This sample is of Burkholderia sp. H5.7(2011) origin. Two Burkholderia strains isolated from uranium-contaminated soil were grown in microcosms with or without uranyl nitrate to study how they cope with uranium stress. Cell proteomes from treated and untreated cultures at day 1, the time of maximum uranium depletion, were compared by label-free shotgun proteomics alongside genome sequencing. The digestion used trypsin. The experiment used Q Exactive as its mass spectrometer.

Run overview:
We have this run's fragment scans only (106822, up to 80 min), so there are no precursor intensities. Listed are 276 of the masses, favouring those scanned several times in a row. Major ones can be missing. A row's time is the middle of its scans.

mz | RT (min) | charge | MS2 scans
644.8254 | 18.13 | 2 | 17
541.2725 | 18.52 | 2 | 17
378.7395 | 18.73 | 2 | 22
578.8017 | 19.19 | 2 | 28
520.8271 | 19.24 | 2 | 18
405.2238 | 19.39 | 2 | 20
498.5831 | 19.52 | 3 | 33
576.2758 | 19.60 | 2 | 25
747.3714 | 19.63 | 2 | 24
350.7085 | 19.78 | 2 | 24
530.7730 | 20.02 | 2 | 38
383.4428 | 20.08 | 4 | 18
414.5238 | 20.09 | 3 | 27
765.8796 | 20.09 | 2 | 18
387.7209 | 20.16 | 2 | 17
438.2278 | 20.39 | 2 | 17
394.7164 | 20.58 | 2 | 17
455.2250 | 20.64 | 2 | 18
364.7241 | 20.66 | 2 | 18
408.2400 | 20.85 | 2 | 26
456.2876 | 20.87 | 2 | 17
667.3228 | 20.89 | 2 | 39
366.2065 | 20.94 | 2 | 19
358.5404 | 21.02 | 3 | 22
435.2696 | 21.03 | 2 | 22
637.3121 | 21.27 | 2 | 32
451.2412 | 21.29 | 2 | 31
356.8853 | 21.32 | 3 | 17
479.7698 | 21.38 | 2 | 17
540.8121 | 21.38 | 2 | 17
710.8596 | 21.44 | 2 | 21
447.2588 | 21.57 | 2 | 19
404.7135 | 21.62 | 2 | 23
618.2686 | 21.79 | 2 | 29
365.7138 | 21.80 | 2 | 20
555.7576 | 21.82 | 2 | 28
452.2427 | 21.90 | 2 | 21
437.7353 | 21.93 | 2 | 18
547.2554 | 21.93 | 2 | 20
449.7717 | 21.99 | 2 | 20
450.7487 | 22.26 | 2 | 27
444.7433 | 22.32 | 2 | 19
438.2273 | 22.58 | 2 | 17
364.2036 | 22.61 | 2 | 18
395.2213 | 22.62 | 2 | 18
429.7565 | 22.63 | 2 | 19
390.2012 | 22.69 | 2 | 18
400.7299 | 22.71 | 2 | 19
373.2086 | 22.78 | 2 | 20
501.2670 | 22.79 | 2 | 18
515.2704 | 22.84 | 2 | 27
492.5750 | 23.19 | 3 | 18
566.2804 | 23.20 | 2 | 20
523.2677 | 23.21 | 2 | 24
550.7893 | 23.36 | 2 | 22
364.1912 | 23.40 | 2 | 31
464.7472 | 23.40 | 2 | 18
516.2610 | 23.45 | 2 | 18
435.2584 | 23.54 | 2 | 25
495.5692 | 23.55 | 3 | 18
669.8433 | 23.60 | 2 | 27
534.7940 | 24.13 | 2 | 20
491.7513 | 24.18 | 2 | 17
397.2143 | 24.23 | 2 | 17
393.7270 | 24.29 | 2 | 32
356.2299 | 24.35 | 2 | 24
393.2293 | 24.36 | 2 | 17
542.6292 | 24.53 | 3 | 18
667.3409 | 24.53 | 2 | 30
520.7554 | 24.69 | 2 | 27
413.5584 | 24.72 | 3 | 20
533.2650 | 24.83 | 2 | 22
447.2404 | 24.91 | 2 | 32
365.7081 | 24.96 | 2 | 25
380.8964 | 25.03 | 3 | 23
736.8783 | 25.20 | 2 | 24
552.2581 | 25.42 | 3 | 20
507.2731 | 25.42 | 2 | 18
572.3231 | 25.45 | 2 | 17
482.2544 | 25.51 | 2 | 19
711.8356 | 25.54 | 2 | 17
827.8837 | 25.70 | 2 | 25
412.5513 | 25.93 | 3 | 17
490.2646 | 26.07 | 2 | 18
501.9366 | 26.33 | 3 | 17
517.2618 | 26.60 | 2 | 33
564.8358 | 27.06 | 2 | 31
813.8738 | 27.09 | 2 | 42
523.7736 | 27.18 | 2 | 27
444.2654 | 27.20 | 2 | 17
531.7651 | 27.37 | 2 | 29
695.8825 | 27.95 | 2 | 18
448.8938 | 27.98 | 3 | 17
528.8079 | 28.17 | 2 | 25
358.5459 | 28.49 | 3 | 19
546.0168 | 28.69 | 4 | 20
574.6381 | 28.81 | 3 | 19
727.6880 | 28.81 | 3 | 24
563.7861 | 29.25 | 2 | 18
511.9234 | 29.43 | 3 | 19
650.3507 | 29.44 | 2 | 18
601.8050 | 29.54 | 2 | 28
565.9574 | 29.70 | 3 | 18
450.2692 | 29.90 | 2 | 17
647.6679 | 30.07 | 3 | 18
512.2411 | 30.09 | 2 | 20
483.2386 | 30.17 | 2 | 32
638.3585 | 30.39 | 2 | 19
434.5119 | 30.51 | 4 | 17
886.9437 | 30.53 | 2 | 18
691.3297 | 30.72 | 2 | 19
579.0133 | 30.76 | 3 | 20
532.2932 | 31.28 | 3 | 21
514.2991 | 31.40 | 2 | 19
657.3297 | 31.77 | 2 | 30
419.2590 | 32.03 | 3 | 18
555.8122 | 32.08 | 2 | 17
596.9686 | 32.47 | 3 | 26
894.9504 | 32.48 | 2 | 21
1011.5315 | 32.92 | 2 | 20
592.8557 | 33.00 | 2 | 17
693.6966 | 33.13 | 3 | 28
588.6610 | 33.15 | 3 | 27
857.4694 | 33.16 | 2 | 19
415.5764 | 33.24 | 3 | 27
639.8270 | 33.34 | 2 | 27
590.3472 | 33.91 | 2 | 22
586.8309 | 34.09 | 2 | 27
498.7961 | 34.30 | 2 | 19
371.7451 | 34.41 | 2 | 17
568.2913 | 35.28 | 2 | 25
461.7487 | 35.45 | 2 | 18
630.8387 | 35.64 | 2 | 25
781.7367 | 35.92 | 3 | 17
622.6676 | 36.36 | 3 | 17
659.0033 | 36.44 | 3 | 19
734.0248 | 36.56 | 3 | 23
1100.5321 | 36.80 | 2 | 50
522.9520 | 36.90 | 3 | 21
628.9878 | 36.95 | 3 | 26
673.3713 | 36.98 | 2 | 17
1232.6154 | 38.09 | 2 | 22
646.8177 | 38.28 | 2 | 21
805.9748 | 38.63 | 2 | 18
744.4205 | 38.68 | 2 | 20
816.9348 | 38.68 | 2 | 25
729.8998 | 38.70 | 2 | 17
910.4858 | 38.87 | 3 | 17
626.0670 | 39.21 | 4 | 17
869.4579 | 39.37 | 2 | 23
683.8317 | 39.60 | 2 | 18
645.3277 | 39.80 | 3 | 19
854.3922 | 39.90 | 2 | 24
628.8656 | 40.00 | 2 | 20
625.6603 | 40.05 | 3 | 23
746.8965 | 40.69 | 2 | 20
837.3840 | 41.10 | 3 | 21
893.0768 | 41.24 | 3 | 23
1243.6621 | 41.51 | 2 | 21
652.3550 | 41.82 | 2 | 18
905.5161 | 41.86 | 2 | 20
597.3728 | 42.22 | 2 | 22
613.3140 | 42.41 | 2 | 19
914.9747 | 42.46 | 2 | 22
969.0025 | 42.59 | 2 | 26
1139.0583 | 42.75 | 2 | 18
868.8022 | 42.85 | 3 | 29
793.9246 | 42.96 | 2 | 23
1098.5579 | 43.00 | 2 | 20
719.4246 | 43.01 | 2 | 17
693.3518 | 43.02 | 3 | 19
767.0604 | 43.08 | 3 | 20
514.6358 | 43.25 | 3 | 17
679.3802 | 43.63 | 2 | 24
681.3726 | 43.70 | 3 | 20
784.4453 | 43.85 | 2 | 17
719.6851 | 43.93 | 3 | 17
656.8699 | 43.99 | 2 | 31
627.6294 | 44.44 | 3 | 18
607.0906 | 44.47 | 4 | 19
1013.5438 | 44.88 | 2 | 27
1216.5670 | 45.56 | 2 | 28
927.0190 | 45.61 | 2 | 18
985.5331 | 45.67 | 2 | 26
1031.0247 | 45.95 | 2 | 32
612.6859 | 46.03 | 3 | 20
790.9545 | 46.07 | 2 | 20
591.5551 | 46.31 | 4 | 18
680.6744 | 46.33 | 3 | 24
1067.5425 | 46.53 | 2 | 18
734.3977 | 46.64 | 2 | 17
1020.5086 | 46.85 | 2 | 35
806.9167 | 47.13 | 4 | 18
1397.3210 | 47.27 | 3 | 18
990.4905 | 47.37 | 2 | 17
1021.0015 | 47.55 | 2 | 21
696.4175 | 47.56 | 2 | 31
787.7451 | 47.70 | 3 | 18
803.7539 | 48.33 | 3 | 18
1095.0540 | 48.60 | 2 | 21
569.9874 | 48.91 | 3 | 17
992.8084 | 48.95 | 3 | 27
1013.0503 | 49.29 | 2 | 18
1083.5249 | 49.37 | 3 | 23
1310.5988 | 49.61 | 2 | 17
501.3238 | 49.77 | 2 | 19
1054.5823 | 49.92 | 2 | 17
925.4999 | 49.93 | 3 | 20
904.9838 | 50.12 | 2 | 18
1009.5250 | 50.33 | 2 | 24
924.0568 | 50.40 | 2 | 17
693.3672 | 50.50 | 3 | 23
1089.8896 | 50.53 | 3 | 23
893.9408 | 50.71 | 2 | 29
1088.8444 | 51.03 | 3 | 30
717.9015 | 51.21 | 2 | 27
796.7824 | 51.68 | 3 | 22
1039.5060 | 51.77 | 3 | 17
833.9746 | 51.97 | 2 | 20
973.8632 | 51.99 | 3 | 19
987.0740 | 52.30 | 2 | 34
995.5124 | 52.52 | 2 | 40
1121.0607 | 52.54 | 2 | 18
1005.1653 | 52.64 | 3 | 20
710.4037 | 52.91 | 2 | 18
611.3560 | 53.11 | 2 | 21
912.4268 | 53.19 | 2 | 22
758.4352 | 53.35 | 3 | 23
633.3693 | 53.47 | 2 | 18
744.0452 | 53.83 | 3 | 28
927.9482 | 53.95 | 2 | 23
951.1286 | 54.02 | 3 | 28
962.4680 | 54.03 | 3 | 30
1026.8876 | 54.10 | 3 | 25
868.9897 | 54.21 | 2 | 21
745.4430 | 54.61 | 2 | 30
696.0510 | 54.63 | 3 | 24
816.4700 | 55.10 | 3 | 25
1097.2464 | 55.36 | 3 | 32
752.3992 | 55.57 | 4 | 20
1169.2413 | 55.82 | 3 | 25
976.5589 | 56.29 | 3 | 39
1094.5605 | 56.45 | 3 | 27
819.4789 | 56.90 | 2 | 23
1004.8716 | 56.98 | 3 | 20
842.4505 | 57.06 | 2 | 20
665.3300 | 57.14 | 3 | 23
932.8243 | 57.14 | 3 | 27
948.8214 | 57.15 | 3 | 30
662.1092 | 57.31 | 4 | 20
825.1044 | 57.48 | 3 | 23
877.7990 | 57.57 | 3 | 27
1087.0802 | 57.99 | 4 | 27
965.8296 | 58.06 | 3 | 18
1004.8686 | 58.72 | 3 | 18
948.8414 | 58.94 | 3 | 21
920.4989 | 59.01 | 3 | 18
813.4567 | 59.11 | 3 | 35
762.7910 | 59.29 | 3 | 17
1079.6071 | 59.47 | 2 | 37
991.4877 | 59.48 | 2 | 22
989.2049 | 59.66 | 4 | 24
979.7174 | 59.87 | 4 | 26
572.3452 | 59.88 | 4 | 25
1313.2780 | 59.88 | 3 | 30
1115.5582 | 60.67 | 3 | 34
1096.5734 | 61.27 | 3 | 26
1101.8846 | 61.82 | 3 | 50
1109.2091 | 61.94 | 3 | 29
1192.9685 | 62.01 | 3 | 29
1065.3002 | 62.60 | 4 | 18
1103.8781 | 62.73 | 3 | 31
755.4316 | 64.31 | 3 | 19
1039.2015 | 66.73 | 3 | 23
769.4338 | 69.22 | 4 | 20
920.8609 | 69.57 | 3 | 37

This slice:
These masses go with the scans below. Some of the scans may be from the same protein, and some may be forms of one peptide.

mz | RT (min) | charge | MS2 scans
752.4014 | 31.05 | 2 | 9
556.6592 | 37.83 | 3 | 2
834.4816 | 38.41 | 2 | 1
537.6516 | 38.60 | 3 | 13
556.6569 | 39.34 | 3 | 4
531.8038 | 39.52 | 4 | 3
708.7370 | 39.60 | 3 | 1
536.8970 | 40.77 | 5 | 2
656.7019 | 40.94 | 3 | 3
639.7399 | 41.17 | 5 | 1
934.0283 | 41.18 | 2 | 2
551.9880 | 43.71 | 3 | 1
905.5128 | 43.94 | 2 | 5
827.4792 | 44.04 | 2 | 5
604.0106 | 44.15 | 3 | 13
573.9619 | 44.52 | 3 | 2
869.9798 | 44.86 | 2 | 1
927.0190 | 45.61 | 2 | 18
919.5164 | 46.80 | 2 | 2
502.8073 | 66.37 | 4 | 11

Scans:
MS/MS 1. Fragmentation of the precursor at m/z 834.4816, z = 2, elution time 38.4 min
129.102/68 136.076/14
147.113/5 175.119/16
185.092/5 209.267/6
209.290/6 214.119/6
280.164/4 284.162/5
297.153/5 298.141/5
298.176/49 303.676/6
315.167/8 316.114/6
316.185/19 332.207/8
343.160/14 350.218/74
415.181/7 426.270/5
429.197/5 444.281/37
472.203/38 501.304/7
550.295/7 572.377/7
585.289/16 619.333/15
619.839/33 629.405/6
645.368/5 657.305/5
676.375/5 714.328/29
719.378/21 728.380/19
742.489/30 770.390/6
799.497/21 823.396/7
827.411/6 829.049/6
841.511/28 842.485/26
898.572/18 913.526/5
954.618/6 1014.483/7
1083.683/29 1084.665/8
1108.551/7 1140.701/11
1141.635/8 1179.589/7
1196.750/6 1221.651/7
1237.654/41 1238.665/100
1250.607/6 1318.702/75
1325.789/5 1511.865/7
Annotation: 147.113 [y(1)+], 444.281 [y(4)+], 572.377 [y(5)+], 742.489 [y(7)+], 954.618 [y(9)+], 1083.683 [y(10)+], 1196.750 [y(11)+], 1325.789 [y(12)+], 1511.865 [y(14)+], 214.119 [b(2)+], 343.160 [b(3)+], 472.203 [b(4)+], 585.289 [b(5)+], 714.328 [b(6)+], 827.411 [b(7)+], 426.270 [y(4)-H2O+], 129.102 [a(1)+], 315.167 [a(3)+], 280.164 [internal PTV-H2O], 298.176 [internal PTV], 316.114 [internal GEE], 429.197 [internal GEEI]
Possible identities:
1. [Carbamidomethyl]-VGEEIEIVGIKPTVK (prob. 0.85)
Source protein: Elongation factor Tu (tuf, P33167, Burkholderia cepacia)

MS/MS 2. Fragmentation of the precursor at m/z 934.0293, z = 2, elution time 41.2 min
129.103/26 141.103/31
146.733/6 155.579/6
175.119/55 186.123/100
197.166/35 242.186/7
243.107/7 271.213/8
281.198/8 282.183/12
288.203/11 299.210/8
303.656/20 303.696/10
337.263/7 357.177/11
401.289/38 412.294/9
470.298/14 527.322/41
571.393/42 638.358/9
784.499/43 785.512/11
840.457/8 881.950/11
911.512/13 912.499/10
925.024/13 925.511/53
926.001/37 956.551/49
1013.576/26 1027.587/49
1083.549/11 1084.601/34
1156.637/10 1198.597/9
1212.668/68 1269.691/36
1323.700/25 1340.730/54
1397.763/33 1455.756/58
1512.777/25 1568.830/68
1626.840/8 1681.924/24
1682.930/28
Annotation: 175.119 [y(1)+], 288.203 [y(2)+], 401.289 [y(3)+], 571.393 [y(5)+], 784.499 [y(7)+], 956.551 [y(9)+], 1027.587 [y(10)+], 1212.668 [y(12)+], 1340.730 [y(13)+], 1455.756 [y(14)+], 1568.830 [y(15)+], 1681.924 [y(16)+], 186.123 [b(1)+], 299.210 [b(2)+], 412.294 [b(3)+], 527.322 [b(4)+], 840.457 [b(7)+], 911.512 [b(8)+], 1083.549 [b(10)+], 1323.700 [y(13)-NH3+], 281.198 [b(2)-H2O+], 282.183 [b(2)-NH3+], 638.358 [b(5)-NH3+], 271.213 [a(2)+], 925.024 [parent-H2O++], 925.511 [parent-NH3++], 357.177 [internal LDQ], 1682.930 [y(16)+ 13C]
Possible identities:
1. [Carbamidomethyl]-KLLDQGQAGDNVGILLR (prob. 0.85)
Source protein: Elongation factor Tu (tuf, P33167, Burkholderia cepacia)

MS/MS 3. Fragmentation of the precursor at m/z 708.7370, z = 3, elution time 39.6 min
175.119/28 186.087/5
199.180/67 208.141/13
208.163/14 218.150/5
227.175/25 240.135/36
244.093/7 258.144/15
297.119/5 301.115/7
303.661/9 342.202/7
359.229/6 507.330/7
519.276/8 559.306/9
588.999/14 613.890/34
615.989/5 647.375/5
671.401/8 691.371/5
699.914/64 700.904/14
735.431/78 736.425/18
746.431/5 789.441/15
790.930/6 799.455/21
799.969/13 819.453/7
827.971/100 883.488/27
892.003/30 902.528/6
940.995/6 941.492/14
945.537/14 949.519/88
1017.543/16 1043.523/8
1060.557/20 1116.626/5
Annotation: 175.119 [y(1)+], 507.330 [y(9)++], 613.890 [y(11)++], 671.401 [y(12)++], 699.914 [y(13)++], 735.431 [y(14)++], 799.455 [y(15)++], 827.971 [y(16)++], 892.003 [y(17)++], 949.519 [y(18)++], 227.175 [b(2)+], 342.202 [b(3)+], 819.453 [y(16)-NH3++], 883.488 [y(17)-NH3++], 940.995 [y(18)-NH3++], 199.180 [a(2)+], 186.087 [internal QG], 244.093 [internal DQ], 301.115 [internal DQG], 941.492 [y(18)-NH3++ 13C]
Possible identities:
1. LLDQGQAGDNVGILLRGTKR (prob. 0.99)
Source protein: Elongation factor Tu (tuf, P33167, Burkholderia cepacia)

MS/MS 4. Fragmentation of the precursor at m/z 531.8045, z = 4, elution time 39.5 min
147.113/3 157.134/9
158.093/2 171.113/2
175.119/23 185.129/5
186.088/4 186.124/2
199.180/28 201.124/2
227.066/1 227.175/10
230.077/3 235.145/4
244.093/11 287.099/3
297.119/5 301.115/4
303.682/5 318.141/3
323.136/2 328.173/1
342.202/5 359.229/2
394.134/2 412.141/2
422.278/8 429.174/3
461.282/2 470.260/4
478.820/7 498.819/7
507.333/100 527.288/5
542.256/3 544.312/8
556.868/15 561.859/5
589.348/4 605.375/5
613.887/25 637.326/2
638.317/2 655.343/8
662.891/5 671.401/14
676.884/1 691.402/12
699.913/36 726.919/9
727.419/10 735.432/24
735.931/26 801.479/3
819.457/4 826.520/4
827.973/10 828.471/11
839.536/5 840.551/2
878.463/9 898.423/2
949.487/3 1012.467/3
Same neutral mass as scan 3, in a different charge state and at about the same time. Recurring here: that scan's b(3)+, y(1)+, y(9)++, y(11)++, y(12)++, y(13)++, y(14)++ and y(16)++.
Annotation: 175.119 [y(1)+], 461.282 [y(4)+], 422.278 [y(7)++], 478.820 [y(8)++], 507.333 [y(9)++], 556.868 [y(10)++], 613.887 [y(11)++], 671.401 [y(12)++], 699.913 [y(13)++], 735.432 [y(14)++], 827.973 [y(16)++], 227.175 [b(2)+], 342.202 [b(3)+], 470.260 [b(4)+], 527.288 [b(5)+], 655.343 [b(6)+], 898.423 [b(9)+], 1012.467 [b(10)+], 158.093 [y(1)-NH3+], 826.520 [y(7)-NH3+], 498.819 [y(9)-NH3++], 605.375 [y(11)-NH3++], 662.891 [y(12)-NH3++], 691.402 [y(13)-NH3++], 726.919 [y(14)-NH3++], 819.457 [y(16)-NH3++], 637.326 [b(6)-H2O+], 638.317 [b(6)-NH3+], 199.180 [a(2)+], 171.113 [internal GI], 186.088 [internal QG], 230.077 [internal DN], 244.093 [internal DQ], 287.099 [internal GDN], 301.115 [internal DQG], 429.174 [internal DQGQ], 727.419 [y(14)-NH3++ 13C], 735.931 [y(14)++ 13C], 828.471 [y(16)++ 13C]
Possible identities:
1. LLDQGQAGDNVGILLRGTKR (prob. 0.99)
Source protein: Elongation factor Tu (tuf, P33167, Burkholderia cepacia)

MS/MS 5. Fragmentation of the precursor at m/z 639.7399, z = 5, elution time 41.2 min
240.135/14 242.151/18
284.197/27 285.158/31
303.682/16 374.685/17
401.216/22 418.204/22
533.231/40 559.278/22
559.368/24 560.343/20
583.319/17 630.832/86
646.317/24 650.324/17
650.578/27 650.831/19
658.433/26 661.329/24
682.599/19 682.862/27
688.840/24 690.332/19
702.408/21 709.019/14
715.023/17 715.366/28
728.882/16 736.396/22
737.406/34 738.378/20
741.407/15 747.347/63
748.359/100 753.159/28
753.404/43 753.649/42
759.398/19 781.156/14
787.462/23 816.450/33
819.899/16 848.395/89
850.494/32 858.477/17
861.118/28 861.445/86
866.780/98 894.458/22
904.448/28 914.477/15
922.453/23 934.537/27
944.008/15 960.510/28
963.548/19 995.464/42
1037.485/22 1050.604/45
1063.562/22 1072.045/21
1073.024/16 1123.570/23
Annotation: 418.204 [y(4)+], 533.231 [y(5)+], 661.329 [y(6)+], 748.359 [y(7)+], 374.685 [y(7)++], 861.445 [y(8)+], 960.510 [y(9)+], 1123.570 [y(10)+], 904.448 [y(16)++], 1072.045 [y(19)++], 715.023 [y(19)+++], 866.780 [y(24)+++], 285.158 [b(3)+], 816.450 [b(23)+++], 934.537 [b(10)-NH3+], 284.197 [internal VLA]
Possible identities:
1. GQVLAKPGSITPHTHFTAEVYVLSKDEGGR (prob. 0.90)
Source protein: Elongation factor Tu (tuf, P33167, Burkholderia cepacia)

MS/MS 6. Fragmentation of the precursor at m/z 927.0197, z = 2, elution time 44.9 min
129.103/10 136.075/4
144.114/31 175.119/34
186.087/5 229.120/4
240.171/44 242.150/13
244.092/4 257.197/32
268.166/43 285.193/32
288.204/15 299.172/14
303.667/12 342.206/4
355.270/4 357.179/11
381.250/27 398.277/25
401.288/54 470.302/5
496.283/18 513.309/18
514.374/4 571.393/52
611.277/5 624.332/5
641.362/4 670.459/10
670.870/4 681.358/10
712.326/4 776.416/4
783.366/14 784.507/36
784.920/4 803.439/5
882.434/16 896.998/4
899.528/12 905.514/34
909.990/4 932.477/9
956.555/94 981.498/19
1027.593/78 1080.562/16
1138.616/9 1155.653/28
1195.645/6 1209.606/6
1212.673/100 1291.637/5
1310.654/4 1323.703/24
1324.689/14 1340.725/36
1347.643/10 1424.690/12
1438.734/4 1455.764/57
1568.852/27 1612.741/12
Against scan 2, this peptide measures about 14.02 Da lighter. Recurring here: scan 2's y(5)+, y(7)+, y(9)+, y(10)+, y(12)+, y(13)+, y(14)+ and y(15)+. Shifted by that mass: that scan's b(2)+ to 285.193, b(3)+ to 398.277, b(4)+ to 513.309.
Annotation: 175.119 [y(1)+], 288.204 [y(2)+], 401.288 [y(3)+], 514.374 [y(4)+], 571.393 [y(5)+], 670.459 [y(6)+], 784.507 [y(7)+], 899.528 [y(8)+], 956.555 [y(9)+], 1027.593 [y(10)+], 1155.653 [y(11)+], 1212.673 [y(12)+], 1340.725 [y(13)+], 670.870 [y(13)++], 1455.764 [y(14)+], 1568.852 [y(15)+], 784.920 [y(15)++], 285.193 [b(2)+], 398.277 [b(3)+], 513.309 [b(4)+], 641.362 [b(5)+], 1138.616 [y(11)-NH3+], 1195.645 [y(12)-NH3+], 1323.703 [y(13)-NH3+], 1438.734 [y(14)-NH3+], 776.416 [y(15)-NH3++], 268.166 [b(2)-NH3+], 381.250 [b(3)-NH3+], 496.283 [b(4)-NH3+], 624.332 [b(5)-NH3+], 681.358 [b(6)-NH3+], 144.114 [a(1)+], 257.197 [a(2)+], 186.087 [internal QG], 229.120 [internal LD], 244.092 [internal DQ], 342.206 [internal LLD], 357.179 [internal LDQ]
Possible identities:
1. K[Carbamyl]LLDQGQAGDNVGILLR (prob. 0.80)
2. [Carbamyl]-KLLDQGQAGDNVGILLR (prob. 0.10)
The site of the modification is ambiguous.
Source protein: Elongation factor Tu (tuf, P33167, Burkholderia cepacia)

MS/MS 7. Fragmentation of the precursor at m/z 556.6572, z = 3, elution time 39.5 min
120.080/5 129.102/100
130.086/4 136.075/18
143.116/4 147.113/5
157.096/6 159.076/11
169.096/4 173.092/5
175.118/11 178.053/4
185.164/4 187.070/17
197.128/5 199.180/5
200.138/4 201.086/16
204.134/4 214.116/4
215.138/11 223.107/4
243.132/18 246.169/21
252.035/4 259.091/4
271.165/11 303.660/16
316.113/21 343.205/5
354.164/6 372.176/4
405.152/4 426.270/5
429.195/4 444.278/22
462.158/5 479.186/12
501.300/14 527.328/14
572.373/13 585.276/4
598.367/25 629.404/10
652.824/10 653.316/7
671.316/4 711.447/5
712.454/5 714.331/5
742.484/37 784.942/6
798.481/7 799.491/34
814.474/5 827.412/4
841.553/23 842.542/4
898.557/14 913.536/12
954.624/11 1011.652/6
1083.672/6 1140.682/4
Annotation: 147.113 [y(1)+], 444.278 [y(4)+], 572.373 [y(5)+], 742.484 [y(7)+], 841.553 [y(8)+], 954.624 [y(9)+], 1083.672 [y(10)+], 784.942 [y(14)++], 157.096 [b(2)+], 585.276 [b(5)+], 714.331 [b(6)+], 827.412 [b(7)+], 130.086 [y(1)-NH3+], 426.270 [y(4)-H2O+], 129.102 [a(2)+], 354.164 [internal EIE-H2O], 372.176 [internal EIE], 429.195 [internal E[Carbamidomethyl]EI]
Possible identities:
1. VGE[Carbamidomethyl]EIEIVGIKPTVK (prob. 0.25)
2. VGEE[Carbamidomethyl]IEIVGIKPTVK (prob. 0.25)
3. [Carbamidomethyl]-VGEEIEIVGIKPTVK (prob. 0.20)
The site of the modification is ambiguous.
Source protein: Elongation factor Tu (tuf, P33167, Burkholderia cepacia), if the peptide is right

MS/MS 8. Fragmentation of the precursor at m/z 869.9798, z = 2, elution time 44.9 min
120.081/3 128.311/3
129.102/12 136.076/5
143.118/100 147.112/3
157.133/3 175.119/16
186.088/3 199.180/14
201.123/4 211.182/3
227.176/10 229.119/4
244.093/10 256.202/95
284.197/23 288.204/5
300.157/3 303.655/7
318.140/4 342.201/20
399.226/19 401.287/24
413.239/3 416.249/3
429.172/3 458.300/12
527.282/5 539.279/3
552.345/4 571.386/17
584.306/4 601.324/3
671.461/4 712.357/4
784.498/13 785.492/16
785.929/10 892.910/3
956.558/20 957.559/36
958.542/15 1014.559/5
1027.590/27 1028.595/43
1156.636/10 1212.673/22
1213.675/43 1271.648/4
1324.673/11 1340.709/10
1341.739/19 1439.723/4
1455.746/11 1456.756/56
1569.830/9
Against scan 2, this peptide measures about 128.10 Da lighter. Shared peaks include that scan's y(3)+, y(5)+, y(7)+, y(9)+, y(10)+, y(12)+, y(13)+ and y(14)+. Moved by the same mass: that scan's b(3)+ to 284.197 (b(2)+ here), b(4)+ to 399.226 (b(3)+ here), b(7)+ to 712.357 (b(6)+ here).
Annotation: 175.119 [y(1)+], 288.204 [y(2)+], 401.287 [y(3)+], 571.386 [y(5)+], 784.498 [y(7)+], 956.558 [y(9)+], 1027.590 [y(10)+], 1212.673 [y(12)+], 1340.709 [y(13)+], 1455.746 [y(14)+], 284.197 [b(2)+], 399.226 [b(3)+], 527.282 [b(4)+], 584.306 [b(5)+], 712.357 [b(6)+], 143.118 [a(1)+], 256.202 [a(2)+], 186.088 [internal QG], 199.180 [internal IL-CO], 201.123 [internal LD-CO], 227.176 [internal IL], 229.119 [internal LD], 244.093 [internal DQ], 429.172 [internal DQGQ]
Possible identities:
1. [Carbamidomethyl]-LLDQGQAGDNVGILLR (prob. 0.70)
Source protein: Elongation factor Tu (tuf, P33167, Burkholderia cepacia), if the peptide is right

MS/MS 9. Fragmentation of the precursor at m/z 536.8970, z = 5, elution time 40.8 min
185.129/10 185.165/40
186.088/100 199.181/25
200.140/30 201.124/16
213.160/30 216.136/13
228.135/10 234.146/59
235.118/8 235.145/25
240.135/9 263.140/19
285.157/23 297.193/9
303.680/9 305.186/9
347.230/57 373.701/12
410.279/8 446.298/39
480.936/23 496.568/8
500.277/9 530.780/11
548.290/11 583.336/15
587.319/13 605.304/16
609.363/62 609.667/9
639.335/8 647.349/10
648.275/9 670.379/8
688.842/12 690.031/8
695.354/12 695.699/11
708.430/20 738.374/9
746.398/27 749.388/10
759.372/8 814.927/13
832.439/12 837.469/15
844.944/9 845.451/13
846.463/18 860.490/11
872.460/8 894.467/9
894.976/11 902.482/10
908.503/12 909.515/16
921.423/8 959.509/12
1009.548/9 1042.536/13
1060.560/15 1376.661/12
Compared with scan 5, the neutral mass is about 514.21 Da lighter. The peaks in common include scan 5's b(3)+. Moved by the same mass, divided by the ion's charge: scan 5's y(7)+ to 234.146 (y(2)+ here), y(8)+ to 347.230 (y(3)+ here), y(9)+ to 446.298 (y(4)+ here), y(10)+ to 609.363 (y(5)+ here), y(16)++ to 647.349 (y(11)++ here).
Annotation: 234.146 [y(2)+], 347.230 [y(3)+], 446.298 [y(4)+], 609.363 [y(5)+], 305.186 [y(5)++], 708.430 [y(6)+], 837.469 [y(7)+], 908.503 [y(8)+], 1009.548 [y(9)+], 647.349 [y(11)++], 814.927 [y(14)++], 1042.536 [y(19)++], 695.354 [y(19)+++], 186.088 [b(2)+], 285.157 [b(3)+], 845.451 [b(24)+++], 216.136 [y(2)-H2O+], 185.129 [internal LA], 185.165 [internal VL-CO], 200.140 [internal AK], 201.124 [internal SI], 213.160 [internal VL], 228.135 [internal QV], 235.118 [internal PH], 235.145 [internal VY-CO], 263.140 [internal VY], 297.193 [internal AKP], 410.279 [internal LAKP]
Possible identities:
1. GQVLAKPGSITPHTHFTAEVYVLSK (prob. 0.98)
Source protein: Elongation factor Tu (tuf, P33167, Burkholderia cepacia)

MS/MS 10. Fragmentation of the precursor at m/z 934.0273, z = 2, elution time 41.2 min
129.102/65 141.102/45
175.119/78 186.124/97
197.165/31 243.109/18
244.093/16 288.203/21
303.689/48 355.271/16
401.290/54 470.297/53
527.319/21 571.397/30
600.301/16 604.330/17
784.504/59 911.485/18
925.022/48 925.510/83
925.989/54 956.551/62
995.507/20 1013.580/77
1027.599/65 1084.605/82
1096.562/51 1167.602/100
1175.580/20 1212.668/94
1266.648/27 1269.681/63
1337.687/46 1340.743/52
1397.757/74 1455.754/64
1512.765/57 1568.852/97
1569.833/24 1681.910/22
Annotation: 175.119 [y(1)+], 288.203 [y(2)+], 401.290 [y(3)+], 571.397 [y(5)+], 784.504 [y(7)+], 956.551 [y(9)+], 1027.599 [y(10)+], 1212.668 [y(12)+], 1340.743 [y(13)+], 1455.754 [y(14)+], 1568.852 [y(15)+], 1681.910 [y(16)+], 186.124 [b(1)+], 527.319 [b(4)+], 911.485 [b(8)+], 925.022 [parent-H2O++], 925.510 [parent-NH3++], 244.093 [internal DQ]
Possible identities:
1. [Carbamidomethyl]-KLLDQGQAGDNVGILLR (prob. 0.40)
2. KLLDQGQAGD[Carbamidomethyl]NVGILLR (prob. 0.15)
3. K[Carbamidomethyl]LLDQGQAGDNVGILLR (prob. 0.10)
4. KLLD[Carbamidomethyl]QGQAGDNVGILLR (prob. 0.05)
The site of the modification is ambiguous.
Source protein: Elongation factor Tu (tuf, P33167, Burkholderia cepacia), if the peptide is right

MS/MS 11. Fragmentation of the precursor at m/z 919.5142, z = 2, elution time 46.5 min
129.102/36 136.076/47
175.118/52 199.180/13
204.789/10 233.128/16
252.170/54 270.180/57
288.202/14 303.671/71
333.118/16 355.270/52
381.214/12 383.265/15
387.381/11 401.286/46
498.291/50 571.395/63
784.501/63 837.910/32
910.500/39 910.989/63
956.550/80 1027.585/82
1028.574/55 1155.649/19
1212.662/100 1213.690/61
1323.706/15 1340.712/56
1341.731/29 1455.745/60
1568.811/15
Against scan 2, this peptide measures about 29.03 Da lighter. Shared peaks include that scan's y(3)+, y(5)+, y(7)+, y(9)+, y(10)+, y(12)+, y(13)+ and y(14)+. Shifted by that mass: that scan's b(2)+ to 270.180, b(3)+ to 383.265, b(4)+ to 498.291.
Annotation: 175.118 [y(1)+], 288.202 [y(2)+], 401.286 [y(3)+], 571.395 [y(5)+], 784.501 [y(7)+], 956.550 [y(9)+], 1027.585 [y(10)+], 1155.649 [y(11)+], 1212.662 [y(12)+], 1340.712 [y(13)+], 1455.745 [y(14)+], 270.180 [b(2)+], 383.265 [b(3)+], 498.291 [b(4)+], 1323.706 [y(13)-NH3+], 252.170 [b(2)-H2O+], 129.102 [a(1)+], 355.270 [a(3)+], 910.500 [parent-H2O++], 910.989 [parent-NH3++]
Possible identities:
1. [Formyl]-KLLDQGQAGDNVGILLR (prob. 0.90)
Source protein: Elongation factor Tu (tuf, P33167, Burkholderia cepacia)

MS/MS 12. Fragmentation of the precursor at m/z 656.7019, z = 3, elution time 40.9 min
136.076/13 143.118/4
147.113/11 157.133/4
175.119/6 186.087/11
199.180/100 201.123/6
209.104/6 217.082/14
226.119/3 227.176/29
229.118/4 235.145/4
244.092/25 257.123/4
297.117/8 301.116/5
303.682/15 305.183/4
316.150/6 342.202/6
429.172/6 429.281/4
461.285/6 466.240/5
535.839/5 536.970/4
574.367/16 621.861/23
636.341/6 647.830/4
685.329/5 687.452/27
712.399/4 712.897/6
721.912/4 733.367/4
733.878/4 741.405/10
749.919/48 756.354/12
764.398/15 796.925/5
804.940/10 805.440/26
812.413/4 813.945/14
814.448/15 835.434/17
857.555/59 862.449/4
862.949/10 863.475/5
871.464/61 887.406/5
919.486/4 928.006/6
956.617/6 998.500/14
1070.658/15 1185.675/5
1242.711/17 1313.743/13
Relative to scan 4, the neutral mass is about 156.11 Da lighter. The peaks in common include that scan's b(2)+ and b(3)+. Moved by the same mass, divided by the ion's charge: scan 4's y(4)+ to 305.183 (y(3)+ here), y(9)++ to 429.281 (y(8)++ here), y(11)++ to 535.839 (y(10)++ here), y(13)++ to 621.861 (y(12)++ here), y(16)++ to 749.919 (y(15)++ here).
Annotation: 147.113 [y(1)+], 305.183 [y(3)+], 461.285 [y(4)+], 574.367 [y(5)+], 687.452 [y(6)+], 857.555 [y(8)+], 429.281 [y(8)++], 956.617 [y(9)+], 1070.658 [y(10)+], 535.839 [y(10)++], 1185.675 [y(11)+], 1242.711 [y(12)+], 621.861 [y(12)++], 1313.743 [y(13)+], 749.919 [y(15)++], 813.945 [y(16)++], 871.464 [y(17)++], 928.006 [y(18)++], 227.176 [b(2)+], 342.202 [b(3)+], 712.399 [y(14)-H2O++], 712.897 [y(14)-NH3++], 741.405 [y(15)-NH3++], 804.940 [y(16)-H2O++], 805.440 [y(16)-NH3++], 862.449 [y(17)-H2O++], 862.949 [y(17)-NH3++], 919.486 [y(18)-NH3++], 199.180 [a(2)+], 186.087 [internal QG], 201.123 [internal LD-CO], 229.118 [internal LD], 244.092 [internal DQ], 257.123 [internal GQA], 301.116 [internal DQG], 429.172 [internal DQGQ], 814.448 [y(16)++ 13C]
Possible identities:
1. LLDQGQAGDNVGILLRGTK (prob. 0.99)
Source protein: Elongation factor Tu (tuf, P33167, Burkholderia cepacia)

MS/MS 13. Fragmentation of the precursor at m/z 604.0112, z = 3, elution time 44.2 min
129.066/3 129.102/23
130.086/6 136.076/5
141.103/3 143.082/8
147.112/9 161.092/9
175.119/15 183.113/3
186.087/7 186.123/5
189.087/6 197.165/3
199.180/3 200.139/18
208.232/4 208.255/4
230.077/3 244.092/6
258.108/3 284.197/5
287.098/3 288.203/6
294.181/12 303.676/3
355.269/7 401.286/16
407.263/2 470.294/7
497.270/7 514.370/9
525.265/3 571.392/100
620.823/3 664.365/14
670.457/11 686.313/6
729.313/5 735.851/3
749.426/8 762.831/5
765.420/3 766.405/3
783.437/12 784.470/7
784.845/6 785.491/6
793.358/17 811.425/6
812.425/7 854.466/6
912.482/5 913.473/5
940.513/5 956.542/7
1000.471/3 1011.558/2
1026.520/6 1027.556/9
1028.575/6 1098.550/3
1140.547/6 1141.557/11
Compared with scan 2, the neutral mass is about 57.03 Da lighter. Shared peaks include scan 2's y(1)+, y(2)+, y(3)+, y(5)+ and y(9)+. Shifted by that mass: scan 2's b(3)+ to 355.269, b(4)+ to 470.294, b(7)+ to 783.437, b(8)+ to 854.466, b(10)+ to 1026.520.
Annotation: 175.119 [y(1)+], 288.203 [y(2)+], 401.286 [y(3)+], 514.370 [y(4)+], 571.392 [y(5)+], 670.457 [y(6)+], 956.542 [y(9)+], 355.269 [b(3)+], 470.294 [b(4)+], 783.437 [b(7)+], 854.466 [b(8)+], 1026.520 [b(10)+], 1140.547 [b(11)+], 765.420 [b(7)-H2O+], 766.405 [b(7)-NH3+], 129.066 [internal AG], 186.087 [internal QG], 230.077 [internal DN], 244.092 [internal DQ], 284.197 [internal GIL], 287.098 [internal GDN]
Possible identities:
1. KLLDQGQAGDNVGILLR (prob. 0.99)
Source protein: Elongation factor Tu (tuf, P33167, Burkholderia cepacia)

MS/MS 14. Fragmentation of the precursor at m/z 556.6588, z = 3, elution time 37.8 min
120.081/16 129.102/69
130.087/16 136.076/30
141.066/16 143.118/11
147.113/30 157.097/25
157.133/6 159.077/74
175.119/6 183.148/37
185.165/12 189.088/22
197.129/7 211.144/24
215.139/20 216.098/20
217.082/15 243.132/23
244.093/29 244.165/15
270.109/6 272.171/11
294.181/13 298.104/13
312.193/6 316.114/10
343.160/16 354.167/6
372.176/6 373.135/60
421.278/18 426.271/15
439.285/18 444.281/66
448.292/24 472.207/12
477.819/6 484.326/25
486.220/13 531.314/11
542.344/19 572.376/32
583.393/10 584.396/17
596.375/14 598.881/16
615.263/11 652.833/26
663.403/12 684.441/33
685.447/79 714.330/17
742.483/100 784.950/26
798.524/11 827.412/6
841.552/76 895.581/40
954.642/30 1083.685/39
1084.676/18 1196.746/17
The same neutral mass as scan 1, at another charge. A modification may sit on another residue here, which would move the fragments between the two sites. Recurring here: that scan's b(6)+, b(7)+, y(1)+, y(4)+, y(5)+, y(7)+, y(10)+ and y(11)+.
Annotation: 147.113 [y(1)+], 444.281 [y(4)+], 572.376 [y(5)+], 742.483 [y(7)+], 841.552 [y(8)+], 421.278 [y(8)++], 954.642 [y(9)+], 477.819 [y(9)++], 1083.685 [y(10)+], 542.344 [y(10)++], 1196.746 [y(11)+], 598.881 [y(11)++], 663.403 [y(12)++], 784.950 [y(14)++], 157.097 [b(2)+], 343.160 [b(3)+], 472.207 [b(4)+], 714.330 [b(6)+], 827.412 [b(7)+], 130.087 [y(1)-NH3+], 426.271 [y(4)-H2O+], 129.102 [a(2)+], 215.139 [internal EI-CO], 216.098 [internal GE[Carbamidomethyl]-CO], 243.132 [internal EI], 244.093 [internal GE[Carbamidomethyl]], 298.104 [internal E[Carbamidomethyl]E-H2O], 316.114 [internal E[Carbamidomethyl]E], 354.167 [internal EIE-H2O], 372.176 [internal EIE], 373.135 [internal GE[Carbamidomethyl]E], 486.220 [internal GE[Carbamidomethyl]EI]
Possible identities:
1. VGE[Carbamidomethyl]EIEIVGIKPTVK (prob. 0.70)
Source protein: Elongation factor Tu (tuf, P33167, Burkholderia cepacia), if the peptide is right

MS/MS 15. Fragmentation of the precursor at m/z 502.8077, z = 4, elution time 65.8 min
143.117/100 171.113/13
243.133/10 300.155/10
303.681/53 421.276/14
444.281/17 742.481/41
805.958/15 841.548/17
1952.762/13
Annotation: 444.281 [y(4)+], 742.481 [y(7)+], 841.548 [y(8)+], 421.276 [y(8)++], 805.958 [y(15)++], 171.113 [b(2)+], 143.117 [a(2)+], 243.133 [internal EI]
Possible identities:
1. GIVKVGEEIEIVGIKPTVK (prob. 0.90)
Source protein: Elongation factor Tu (tuf, P33167, Burkholderia cepacia)

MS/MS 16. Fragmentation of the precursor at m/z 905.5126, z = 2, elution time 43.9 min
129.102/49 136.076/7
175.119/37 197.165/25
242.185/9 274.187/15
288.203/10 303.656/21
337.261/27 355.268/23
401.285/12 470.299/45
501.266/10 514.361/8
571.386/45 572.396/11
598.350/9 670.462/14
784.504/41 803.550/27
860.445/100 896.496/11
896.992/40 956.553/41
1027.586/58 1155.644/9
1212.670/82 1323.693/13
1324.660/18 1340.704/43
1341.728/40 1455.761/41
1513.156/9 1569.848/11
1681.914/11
The same neutral mass as scan 13, at another charge and at about the same time. The peaks in common include that scan's b(4)+, y(1)+, y(2)+, y(3)+, y(4)+, y(5)+, y(6)+ and y(9)+.
Annotation: 175.119 [y(1)+], 288.203 [y(2)+], 401.285 [y(3)+], 514.361 [y(4)+], 571.386 [y(5)+], 670.462 [y(6)+], 784.504 [y(7)+], 956.553 [y(9)+], 1027.586 [y(10)+], 1155.644 [y(11)+], 1212.670 [y(12)+], 1340.704 [y(13)+], 1455.761 [y(14)+], 1681.914 [y(16)+], 242.185 [b(2)+], 355.268 [b(3)+], 470.299 [b(4)+], 598.350 [b(5)+], 1323.693 [y(13)-NH3+], 337.261 [b(3)-H2O+], 896.496 [parent-H2O++], 896.992 [parent-NH3++]
Possible identities:
1. KLLDQGQAGDNVGILLR (prob. 0.99)
Source protein: Elongation factor Tu (tuf, P33167, Burkholderia cepacia)

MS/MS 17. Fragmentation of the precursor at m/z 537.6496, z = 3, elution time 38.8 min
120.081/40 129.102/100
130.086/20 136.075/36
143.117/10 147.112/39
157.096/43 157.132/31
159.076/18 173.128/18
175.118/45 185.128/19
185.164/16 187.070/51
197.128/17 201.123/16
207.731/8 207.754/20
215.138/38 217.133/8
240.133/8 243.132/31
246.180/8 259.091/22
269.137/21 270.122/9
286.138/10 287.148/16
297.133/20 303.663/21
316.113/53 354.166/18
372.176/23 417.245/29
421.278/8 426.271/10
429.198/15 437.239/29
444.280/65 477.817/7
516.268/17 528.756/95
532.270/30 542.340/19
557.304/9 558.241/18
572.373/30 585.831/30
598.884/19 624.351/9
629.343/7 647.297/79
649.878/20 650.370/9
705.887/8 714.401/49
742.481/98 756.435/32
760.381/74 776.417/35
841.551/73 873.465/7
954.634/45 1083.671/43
Compared with scan 1, this peptide measures about 57.02 Da lighter. Recurring here: that scan's y(1)+, y(4)+, y(5)+, y(7)+, y(9)+ and y(10)+. Moved by the same mass: that scan's b(2)+ to 157.096, b(3)+ to 286.138.
Annotation: 147.112 [y(1)+], 246.180 [y(2)+], 444.280 [y(4)+], 572.373 [y(5)+], 742.481 [y(7)+], 841.551 [y(8)+], 421.278 [y(8)++], 954.634 [y(9)+], 477.817 [y(9)++], 1083.671 [y(10)+], 542.340 [y(10)++], 598.884 [y(11)++], 756.435 [y(14)++], 157.096 [b(2)+], 286.138 [b(3)+], 130.086 [y(1)-NH3+], 426.271 [y(4)-H2O+], 624.351 [b(12)-NH3++], 129.102 [a(2)+], 316.113 [internal GEE], 354.166 [internal EEI-H2O], 372.176 [internal EEI], 429.198 [internal GEEI]
Possible identities:
1. VGEEIEIVGIKPTVK (prob. 0.99)
Source protein: Elongation factor Tu (tuf, P33167, Burkholderia cepacia)

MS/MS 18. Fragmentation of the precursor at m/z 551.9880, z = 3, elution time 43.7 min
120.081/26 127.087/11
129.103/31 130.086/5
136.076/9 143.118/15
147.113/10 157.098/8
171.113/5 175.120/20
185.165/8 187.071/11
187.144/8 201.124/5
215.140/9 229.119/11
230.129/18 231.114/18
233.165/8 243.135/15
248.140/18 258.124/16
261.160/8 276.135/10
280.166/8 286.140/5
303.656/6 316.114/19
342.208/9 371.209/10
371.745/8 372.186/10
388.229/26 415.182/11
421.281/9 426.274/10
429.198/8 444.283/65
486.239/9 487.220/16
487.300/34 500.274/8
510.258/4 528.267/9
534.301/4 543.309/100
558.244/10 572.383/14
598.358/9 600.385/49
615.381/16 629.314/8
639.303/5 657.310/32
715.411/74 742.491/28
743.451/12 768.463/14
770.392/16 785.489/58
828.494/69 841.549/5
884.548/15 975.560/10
Annotation: -
Possible identities: none found

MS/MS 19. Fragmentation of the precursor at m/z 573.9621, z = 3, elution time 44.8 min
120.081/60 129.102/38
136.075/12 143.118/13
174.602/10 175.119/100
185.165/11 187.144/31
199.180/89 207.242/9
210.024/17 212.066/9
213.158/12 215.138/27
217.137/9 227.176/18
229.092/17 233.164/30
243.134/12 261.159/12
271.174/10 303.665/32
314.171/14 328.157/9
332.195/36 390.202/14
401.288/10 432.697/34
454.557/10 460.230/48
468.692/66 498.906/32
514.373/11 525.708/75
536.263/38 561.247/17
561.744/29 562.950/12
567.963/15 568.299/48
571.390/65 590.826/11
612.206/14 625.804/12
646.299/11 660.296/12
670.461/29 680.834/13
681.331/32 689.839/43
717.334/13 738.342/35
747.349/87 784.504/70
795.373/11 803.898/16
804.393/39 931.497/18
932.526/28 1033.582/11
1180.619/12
Compared with scan 16, this peptide measures about 90.15 Da lighter. The peaks in common include that scan's y(1)+, y(3)+, y(4)+, y(5)+, y(6)+ and y(7)+.
Annotation: 175.119 [y(1)+], 401.288 [y(3)+], 514.373 [y(4)+], 571.390 [y(5)+], 670.461 [y(6)+], 784.504 [y(7)+], 689.839 [y(13)++], 460.230 [y(13)+++], 747.349 [y(14)++], 803.898 [y(15)++], 536.263 [y(15)+++], 227.176 [b(2)+], 271.174 [y(2)-NH3+], 680.834 [y(13)-H2O++], 681.331 [y(13)-NH3++], 738.342 [y(14)-H2O++], 199.180 [a(2)+], 567.963 [parent-H2O+++]
Possible identities:
1. LLDQGQAGDNVGILLR with a calcium ion in place of two protons (+37.947 Da); the site is not settled (prob. 0.90)
Source protein: Elongation factor Tu (tuf, P33167, Burkholderia cepacia)

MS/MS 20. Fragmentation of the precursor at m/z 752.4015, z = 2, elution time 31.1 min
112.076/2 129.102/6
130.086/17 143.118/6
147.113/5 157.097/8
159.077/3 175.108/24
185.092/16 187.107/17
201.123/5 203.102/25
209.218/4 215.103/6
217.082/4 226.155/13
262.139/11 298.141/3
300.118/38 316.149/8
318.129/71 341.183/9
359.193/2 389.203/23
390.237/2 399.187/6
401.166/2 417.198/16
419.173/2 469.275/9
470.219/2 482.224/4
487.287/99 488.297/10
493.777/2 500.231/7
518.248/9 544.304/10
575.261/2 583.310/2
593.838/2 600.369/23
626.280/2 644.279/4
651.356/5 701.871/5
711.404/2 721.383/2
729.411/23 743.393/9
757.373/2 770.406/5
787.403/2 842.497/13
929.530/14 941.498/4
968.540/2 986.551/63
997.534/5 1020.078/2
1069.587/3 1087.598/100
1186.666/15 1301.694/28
Annotation: 147.113 [y(1)+], 262.139 [y(2)+], 390.237 [y(3)+], 487.287 [y(4)+], 600.369 [y(5)+], 729.411 [y(6)+], 842.497 [y(7)+], 929.530 [y(8)+], 986.551 [y(9)+], 493.777 [y(9)++], 1087.598 [y(10)+], 544.304 [y(10)++], 1186.666 [y(11)+], 593.838 [y(11)++], 1301.694 [y(12)+], 651.356 [y(12)++], 701.871 [y(13)++], 203.102 [b(2)+], 318.129 [b(3)+], 417.198 [b(4)+], 518.248 [b(5)+], 575.261 [b(6)+], 129.102 [y(1)-H2O+], 130.086 [y(1)-NH3+], 469.275 [y(4)-H2O+], 711.404 [y(6)-H2O+], 968.540 [y(9)-H2O+], 1069.587 [y(10)-H2O+], 185.092 [b(2)-H2O+], 300.118 [b(3)-H2O+], 399.187 [b(4)-H2O+], 500.231 [b(5)-H2O+], 757.373 [b(8)-H2O+], 175.108 [a(2)+], 389.203 [a(4)+], 743.393 [parent-H2O++], 159.077 [internal TG], 187.107 [internal DV-CO], 201.123 [internal VT], 215.103 [internal DV], 217.082 [internal TD], 226.155 [internal PK], 298.141 [internal TDV-H2O], 316.149 [internal TDV], 341.183 [internal PKD], 359.193 [internal TGSI]
Possible identities:
1. TTDVTGSIELPKDK (prob. 0.99)
Source protein: Elongation factor Tu (tuf, P33167, Burkholderia cepacia)

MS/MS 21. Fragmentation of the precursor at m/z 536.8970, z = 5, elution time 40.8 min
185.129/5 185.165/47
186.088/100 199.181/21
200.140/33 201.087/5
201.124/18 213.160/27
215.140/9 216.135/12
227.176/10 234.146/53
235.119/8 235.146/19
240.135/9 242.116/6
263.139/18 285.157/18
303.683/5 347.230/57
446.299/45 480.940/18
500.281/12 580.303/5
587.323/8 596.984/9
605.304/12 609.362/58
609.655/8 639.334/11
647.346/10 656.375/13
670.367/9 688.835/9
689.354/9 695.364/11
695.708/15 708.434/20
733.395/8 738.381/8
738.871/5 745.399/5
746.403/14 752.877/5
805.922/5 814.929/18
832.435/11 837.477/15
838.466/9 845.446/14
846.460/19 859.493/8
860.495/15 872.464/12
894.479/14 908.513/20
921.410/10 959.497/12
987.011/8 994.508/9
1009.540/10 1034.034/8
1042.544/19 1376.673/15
Same precursor as scan 9 and at about the same time. The peaks in common include scan 9's y(5)+, y(6)+, y(7)+, y(8)+, y(11)++, y(14)++, y(19)++ and y(19)+++.
Annotation: 234.146 [y(2)+], 347.230 [y(3)+], 446.299 [y(4)+], 609.362 [y(5)+], 708.434 [y(6)+], 837.477 [y(7)+], 908.513 [y(8)+], 647.346 [y(11)++], 814.929 [y(14)++], 1042.544 [y(19)++], 695.364 [y(19)+++], 186.088 [b(2)+], 285.157 [b(3)+], 838.466 [b(9)+], 987.011 [b(19)++], 845.446 [b(24)+++], 216.135 [y(2)-H2O+], 215.140 [y(4)-NH3++], 689.354 [y(12)-NH3++], 805.922 [y(14)-H2O++], 1034.034 [y(19)-NH3++], 185.129 [internal LA], 185.165 [internal VL-CO], 200.140 [internal AK], 201.087 [internal AE], 201.124 [internal SI], 213.160 [internal VL], 235.119 [internal PH], 235.146 [internal VY-CO], 242.116 [internal PGS], 263.139 [internal VY]
Possible identities:
1. GQVLAKPGSITPHTHFTAEVYVLSK (prob. 0.99)
Source protein: Elongation factor Tu (tuf, P33167, Burkholderia cepacia)
Likely co-fragmented peptide: SDIHALTTLGVPEVR/3 at m/z 536.63, with 500.281 [y(4)+], 656.375 [y(6)+], 738.381 [b(7)+], 1009.540 [b(10)+]

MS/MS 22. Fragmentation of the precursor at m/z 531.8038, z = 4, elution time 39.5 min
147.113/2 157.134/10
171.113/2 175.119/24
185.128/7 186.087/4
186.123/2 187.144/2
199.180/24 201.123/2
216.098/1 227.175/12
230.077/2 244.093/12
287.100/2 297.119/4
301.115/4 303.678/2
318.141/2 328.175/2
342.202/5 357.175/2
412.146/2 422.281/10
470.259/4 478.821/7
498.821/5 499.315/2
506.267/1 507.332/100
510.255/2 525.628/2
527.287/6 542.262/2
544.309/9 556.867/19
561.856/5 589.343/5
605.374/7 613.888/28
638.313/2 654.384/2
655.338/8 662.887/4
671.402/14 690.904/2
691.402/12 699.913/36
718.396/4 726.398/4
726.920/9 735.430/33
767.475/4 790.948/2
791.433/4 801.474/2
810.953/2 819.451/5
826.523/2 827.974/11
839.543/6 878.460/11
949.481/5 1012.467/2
The same precursor as scan 4 and at about the same time. The peaks in common include that scan's y(8)++, y(9)++, y(10)++, y(11)++, y(12)++, y(13)++, y(14)++ and y(16)++.
Annotation: 175.119 [y(1)+], 422.281 [y(7)++], 478.821 [y(8)++], 507.332 [y(9)++], 556.867 [y(10)++], 613.888 [y(11)++], 671.402 [y(12)++], 699.913 [y(13)++], 735.430 [y(14)++], 827.974 [y(16)++], 227.175 [b(2)+], 342.202 [b(3)+], 470.259 [b(4)+], 527.287 [b(5)+], 655.338 [b(6)+], 1012.467 [b(10)+], 826.523 [y(7)-NH3+], 498.821 [y(9)-NH3++], 605.374 [y(11)-NH3++], 662.887 [y(12)-NH3++], 690.904 [y(13)-H2O++], 691.402 [y(13)-NH3++], 726.920 [y(14)-NH3++], 790.948 [y(15)-NH3++], 819.451 [y(16)-NH3++], 510.255 [b(5)-NH3+], 638.313 [b(6)-NH3+], 199.180 [a(2)+], 171.113 [internal GI], 186.087 [internal QG], 216.098 [internal DQ-CO], 230.077 [internal DN], 244.093 [internal DQ], 287.100 [internal GDN], 301.115 [internal DQG], 357.175 [internal LDQ]
Possible identities:
1. LLDQGQAGDNVGILLRGTKR (prob. 0.99)
Source protein: Elongation factor Tu (tuf, P33167, Burkholderia cepacia)

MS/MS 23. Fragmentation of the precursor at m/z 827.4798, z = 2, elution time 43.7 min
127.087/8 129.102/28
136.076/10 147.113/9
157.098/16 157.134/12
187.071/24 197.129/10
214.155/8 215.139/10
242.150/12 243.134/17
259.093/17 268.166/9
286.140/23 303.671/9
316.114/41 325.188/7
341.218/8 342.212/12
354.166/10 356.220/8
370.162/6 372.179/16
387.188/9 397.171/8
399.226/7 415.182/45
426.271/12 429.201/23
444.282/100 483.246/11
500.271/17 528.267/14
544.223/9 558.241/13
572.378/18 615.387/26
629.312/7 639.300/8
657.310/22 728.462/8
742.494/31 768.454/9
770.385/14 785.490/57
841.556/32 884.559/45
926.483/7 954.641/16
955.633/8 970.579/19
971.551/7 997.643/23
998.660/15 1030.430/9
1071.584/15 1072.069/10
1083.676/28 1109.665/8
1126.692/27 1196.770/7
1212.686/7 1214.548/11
Against scan 17, the neutral mass is about 43.02 Da heavier. The peaks in common include that scan's b(2)+, b(3)+, y(1)+ and y(4)+. Moved by the same mass: scan 17's y(5)+ to 615.387, y(7)+ to 785.490, y(8)+ to 884.559, y(9)+ to 997.643, y(10)+ to 1126.692.
Annotation: 147.113 [y(1)+], 444.282 [y(4)+], 615.387 [y(5)+], 728.462 [y(6)+], 785.490 [y(7)+], 884.559 [y(8)+], 997.643 [y(9)+], 1126.692 [y(10)+], 157.098 [b(2)+], 286.140 [b(3)+], 415.182 [b(4)+], 528.267 [b(5)+], 657.310 [b(6)+], 926.483 [b(9)+], 426.271 [y(4)-H2O+], 1109.665 [y(10)-NH3+], 397.171 [b(4)-H2O+], 639.300 [b(6)-H2O+], 129.102 [a(2)+], 387.188 [a(4)+], 500.271 [a(5)+], 629.312 [a(6)+], 187.071 [internal GE], 215.139 [internal EI-CO], 243.134 [internal EI], 259.093 [internal EE], 316.114 [internal GEE], 342.212 [internal GIK[Carbamyl]], 354.166 [internal EEI-H2O], 356.220 [internal IEI], 372.179 [internal EEI], 399.226 [internal EIVG], 429.201 [internal GEEI]
Possible identities:
1. VGEEIEIVGIK[Carbamyl]PTVK (prob. 0.90)
Source protein: Elongation factor Tu (tuf, P33167, Burkholderia cepacia)

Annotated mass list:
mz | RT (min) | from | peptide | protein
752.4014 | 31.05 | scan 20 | TTDVTGSIELPKDK | tuf
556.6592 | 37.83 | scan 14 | VGE[Carbamidomethyl]EIEIVGIKPTVK (uncertain) | tuf, if the peptide is right
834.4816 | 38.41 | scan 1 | [Carbamidomethyl]-VGEEIEIVGIKPTVK | tuf
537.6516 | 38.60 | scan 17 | VGEEIEIVGIKPTVK | tuf
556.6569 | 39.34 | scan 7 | VGE[Carbamidomethyl]EIEIVGIKPTVK (only a guess) | tuf, if the peptide is right
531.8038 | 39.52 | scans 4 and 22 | LLDQGQAGDNVGILLRGTKR | tuf
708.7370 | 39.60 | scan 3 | LLDQGQAGDNVGILLRGTKR | tuf
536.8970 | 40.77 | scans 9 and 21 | GQVLAKPGSITPHTHFTAEVYVLSK | tuf
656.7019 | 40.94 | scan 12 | LLDQGQAGDNVGILLRGTK | tuf
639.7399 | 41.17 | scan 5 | GQVLAKPGSITPHTHFTAEVYVLSKDEGGR | tuf
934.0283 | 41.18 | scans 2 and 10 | [Carbamidomethyl]-KLLDQGQAGDNVGILLR | tuf
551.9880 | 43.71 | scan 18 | unassigned | -
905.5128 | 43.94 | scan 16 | KLLDQGQAGDNVGILLR | tuf
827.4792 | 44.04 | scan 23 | VGEEIEIVGIK[Carbamyl]PTVK | tuf
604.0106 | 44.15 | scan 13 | KLLDQGQAGDNVGILLR | tuf
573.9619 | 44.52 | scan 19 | LLDQGQAGDNVGILLR with a calcium ion in place of two protons (+37.947 Da); the site is not settled | tuf
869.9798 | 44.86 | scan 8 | [Carbamidomethyl]-LLDQGQAGDNVGILLR (uncertain) | tuf, if the peptide is right
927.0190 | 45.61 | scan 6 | K[Carbamyl]LLDQGQAGDNVGILLR (site uncertain) | tuf
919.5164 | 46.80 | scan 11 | [Formyl]-KLLDQGQAGDNVGILLR | tuf
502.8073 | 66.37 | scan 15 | GIVKVGEEIEIVGIKPTVK | tuf

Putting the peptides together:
- Scans 1, 2, 3, 4, 5, 6, 9, 11, 12, 13, 15, 16, 17, 19, 20, 21, 22 and 23: 9 peptides of Elongation factor Tu (tuf, P33167, Burkholderia cepacia). These scans cover residues 237-255, 266-286, 292-321 and 337-350 of its 396 residues. Scans 7, 8, 10 and 14 may belong here too.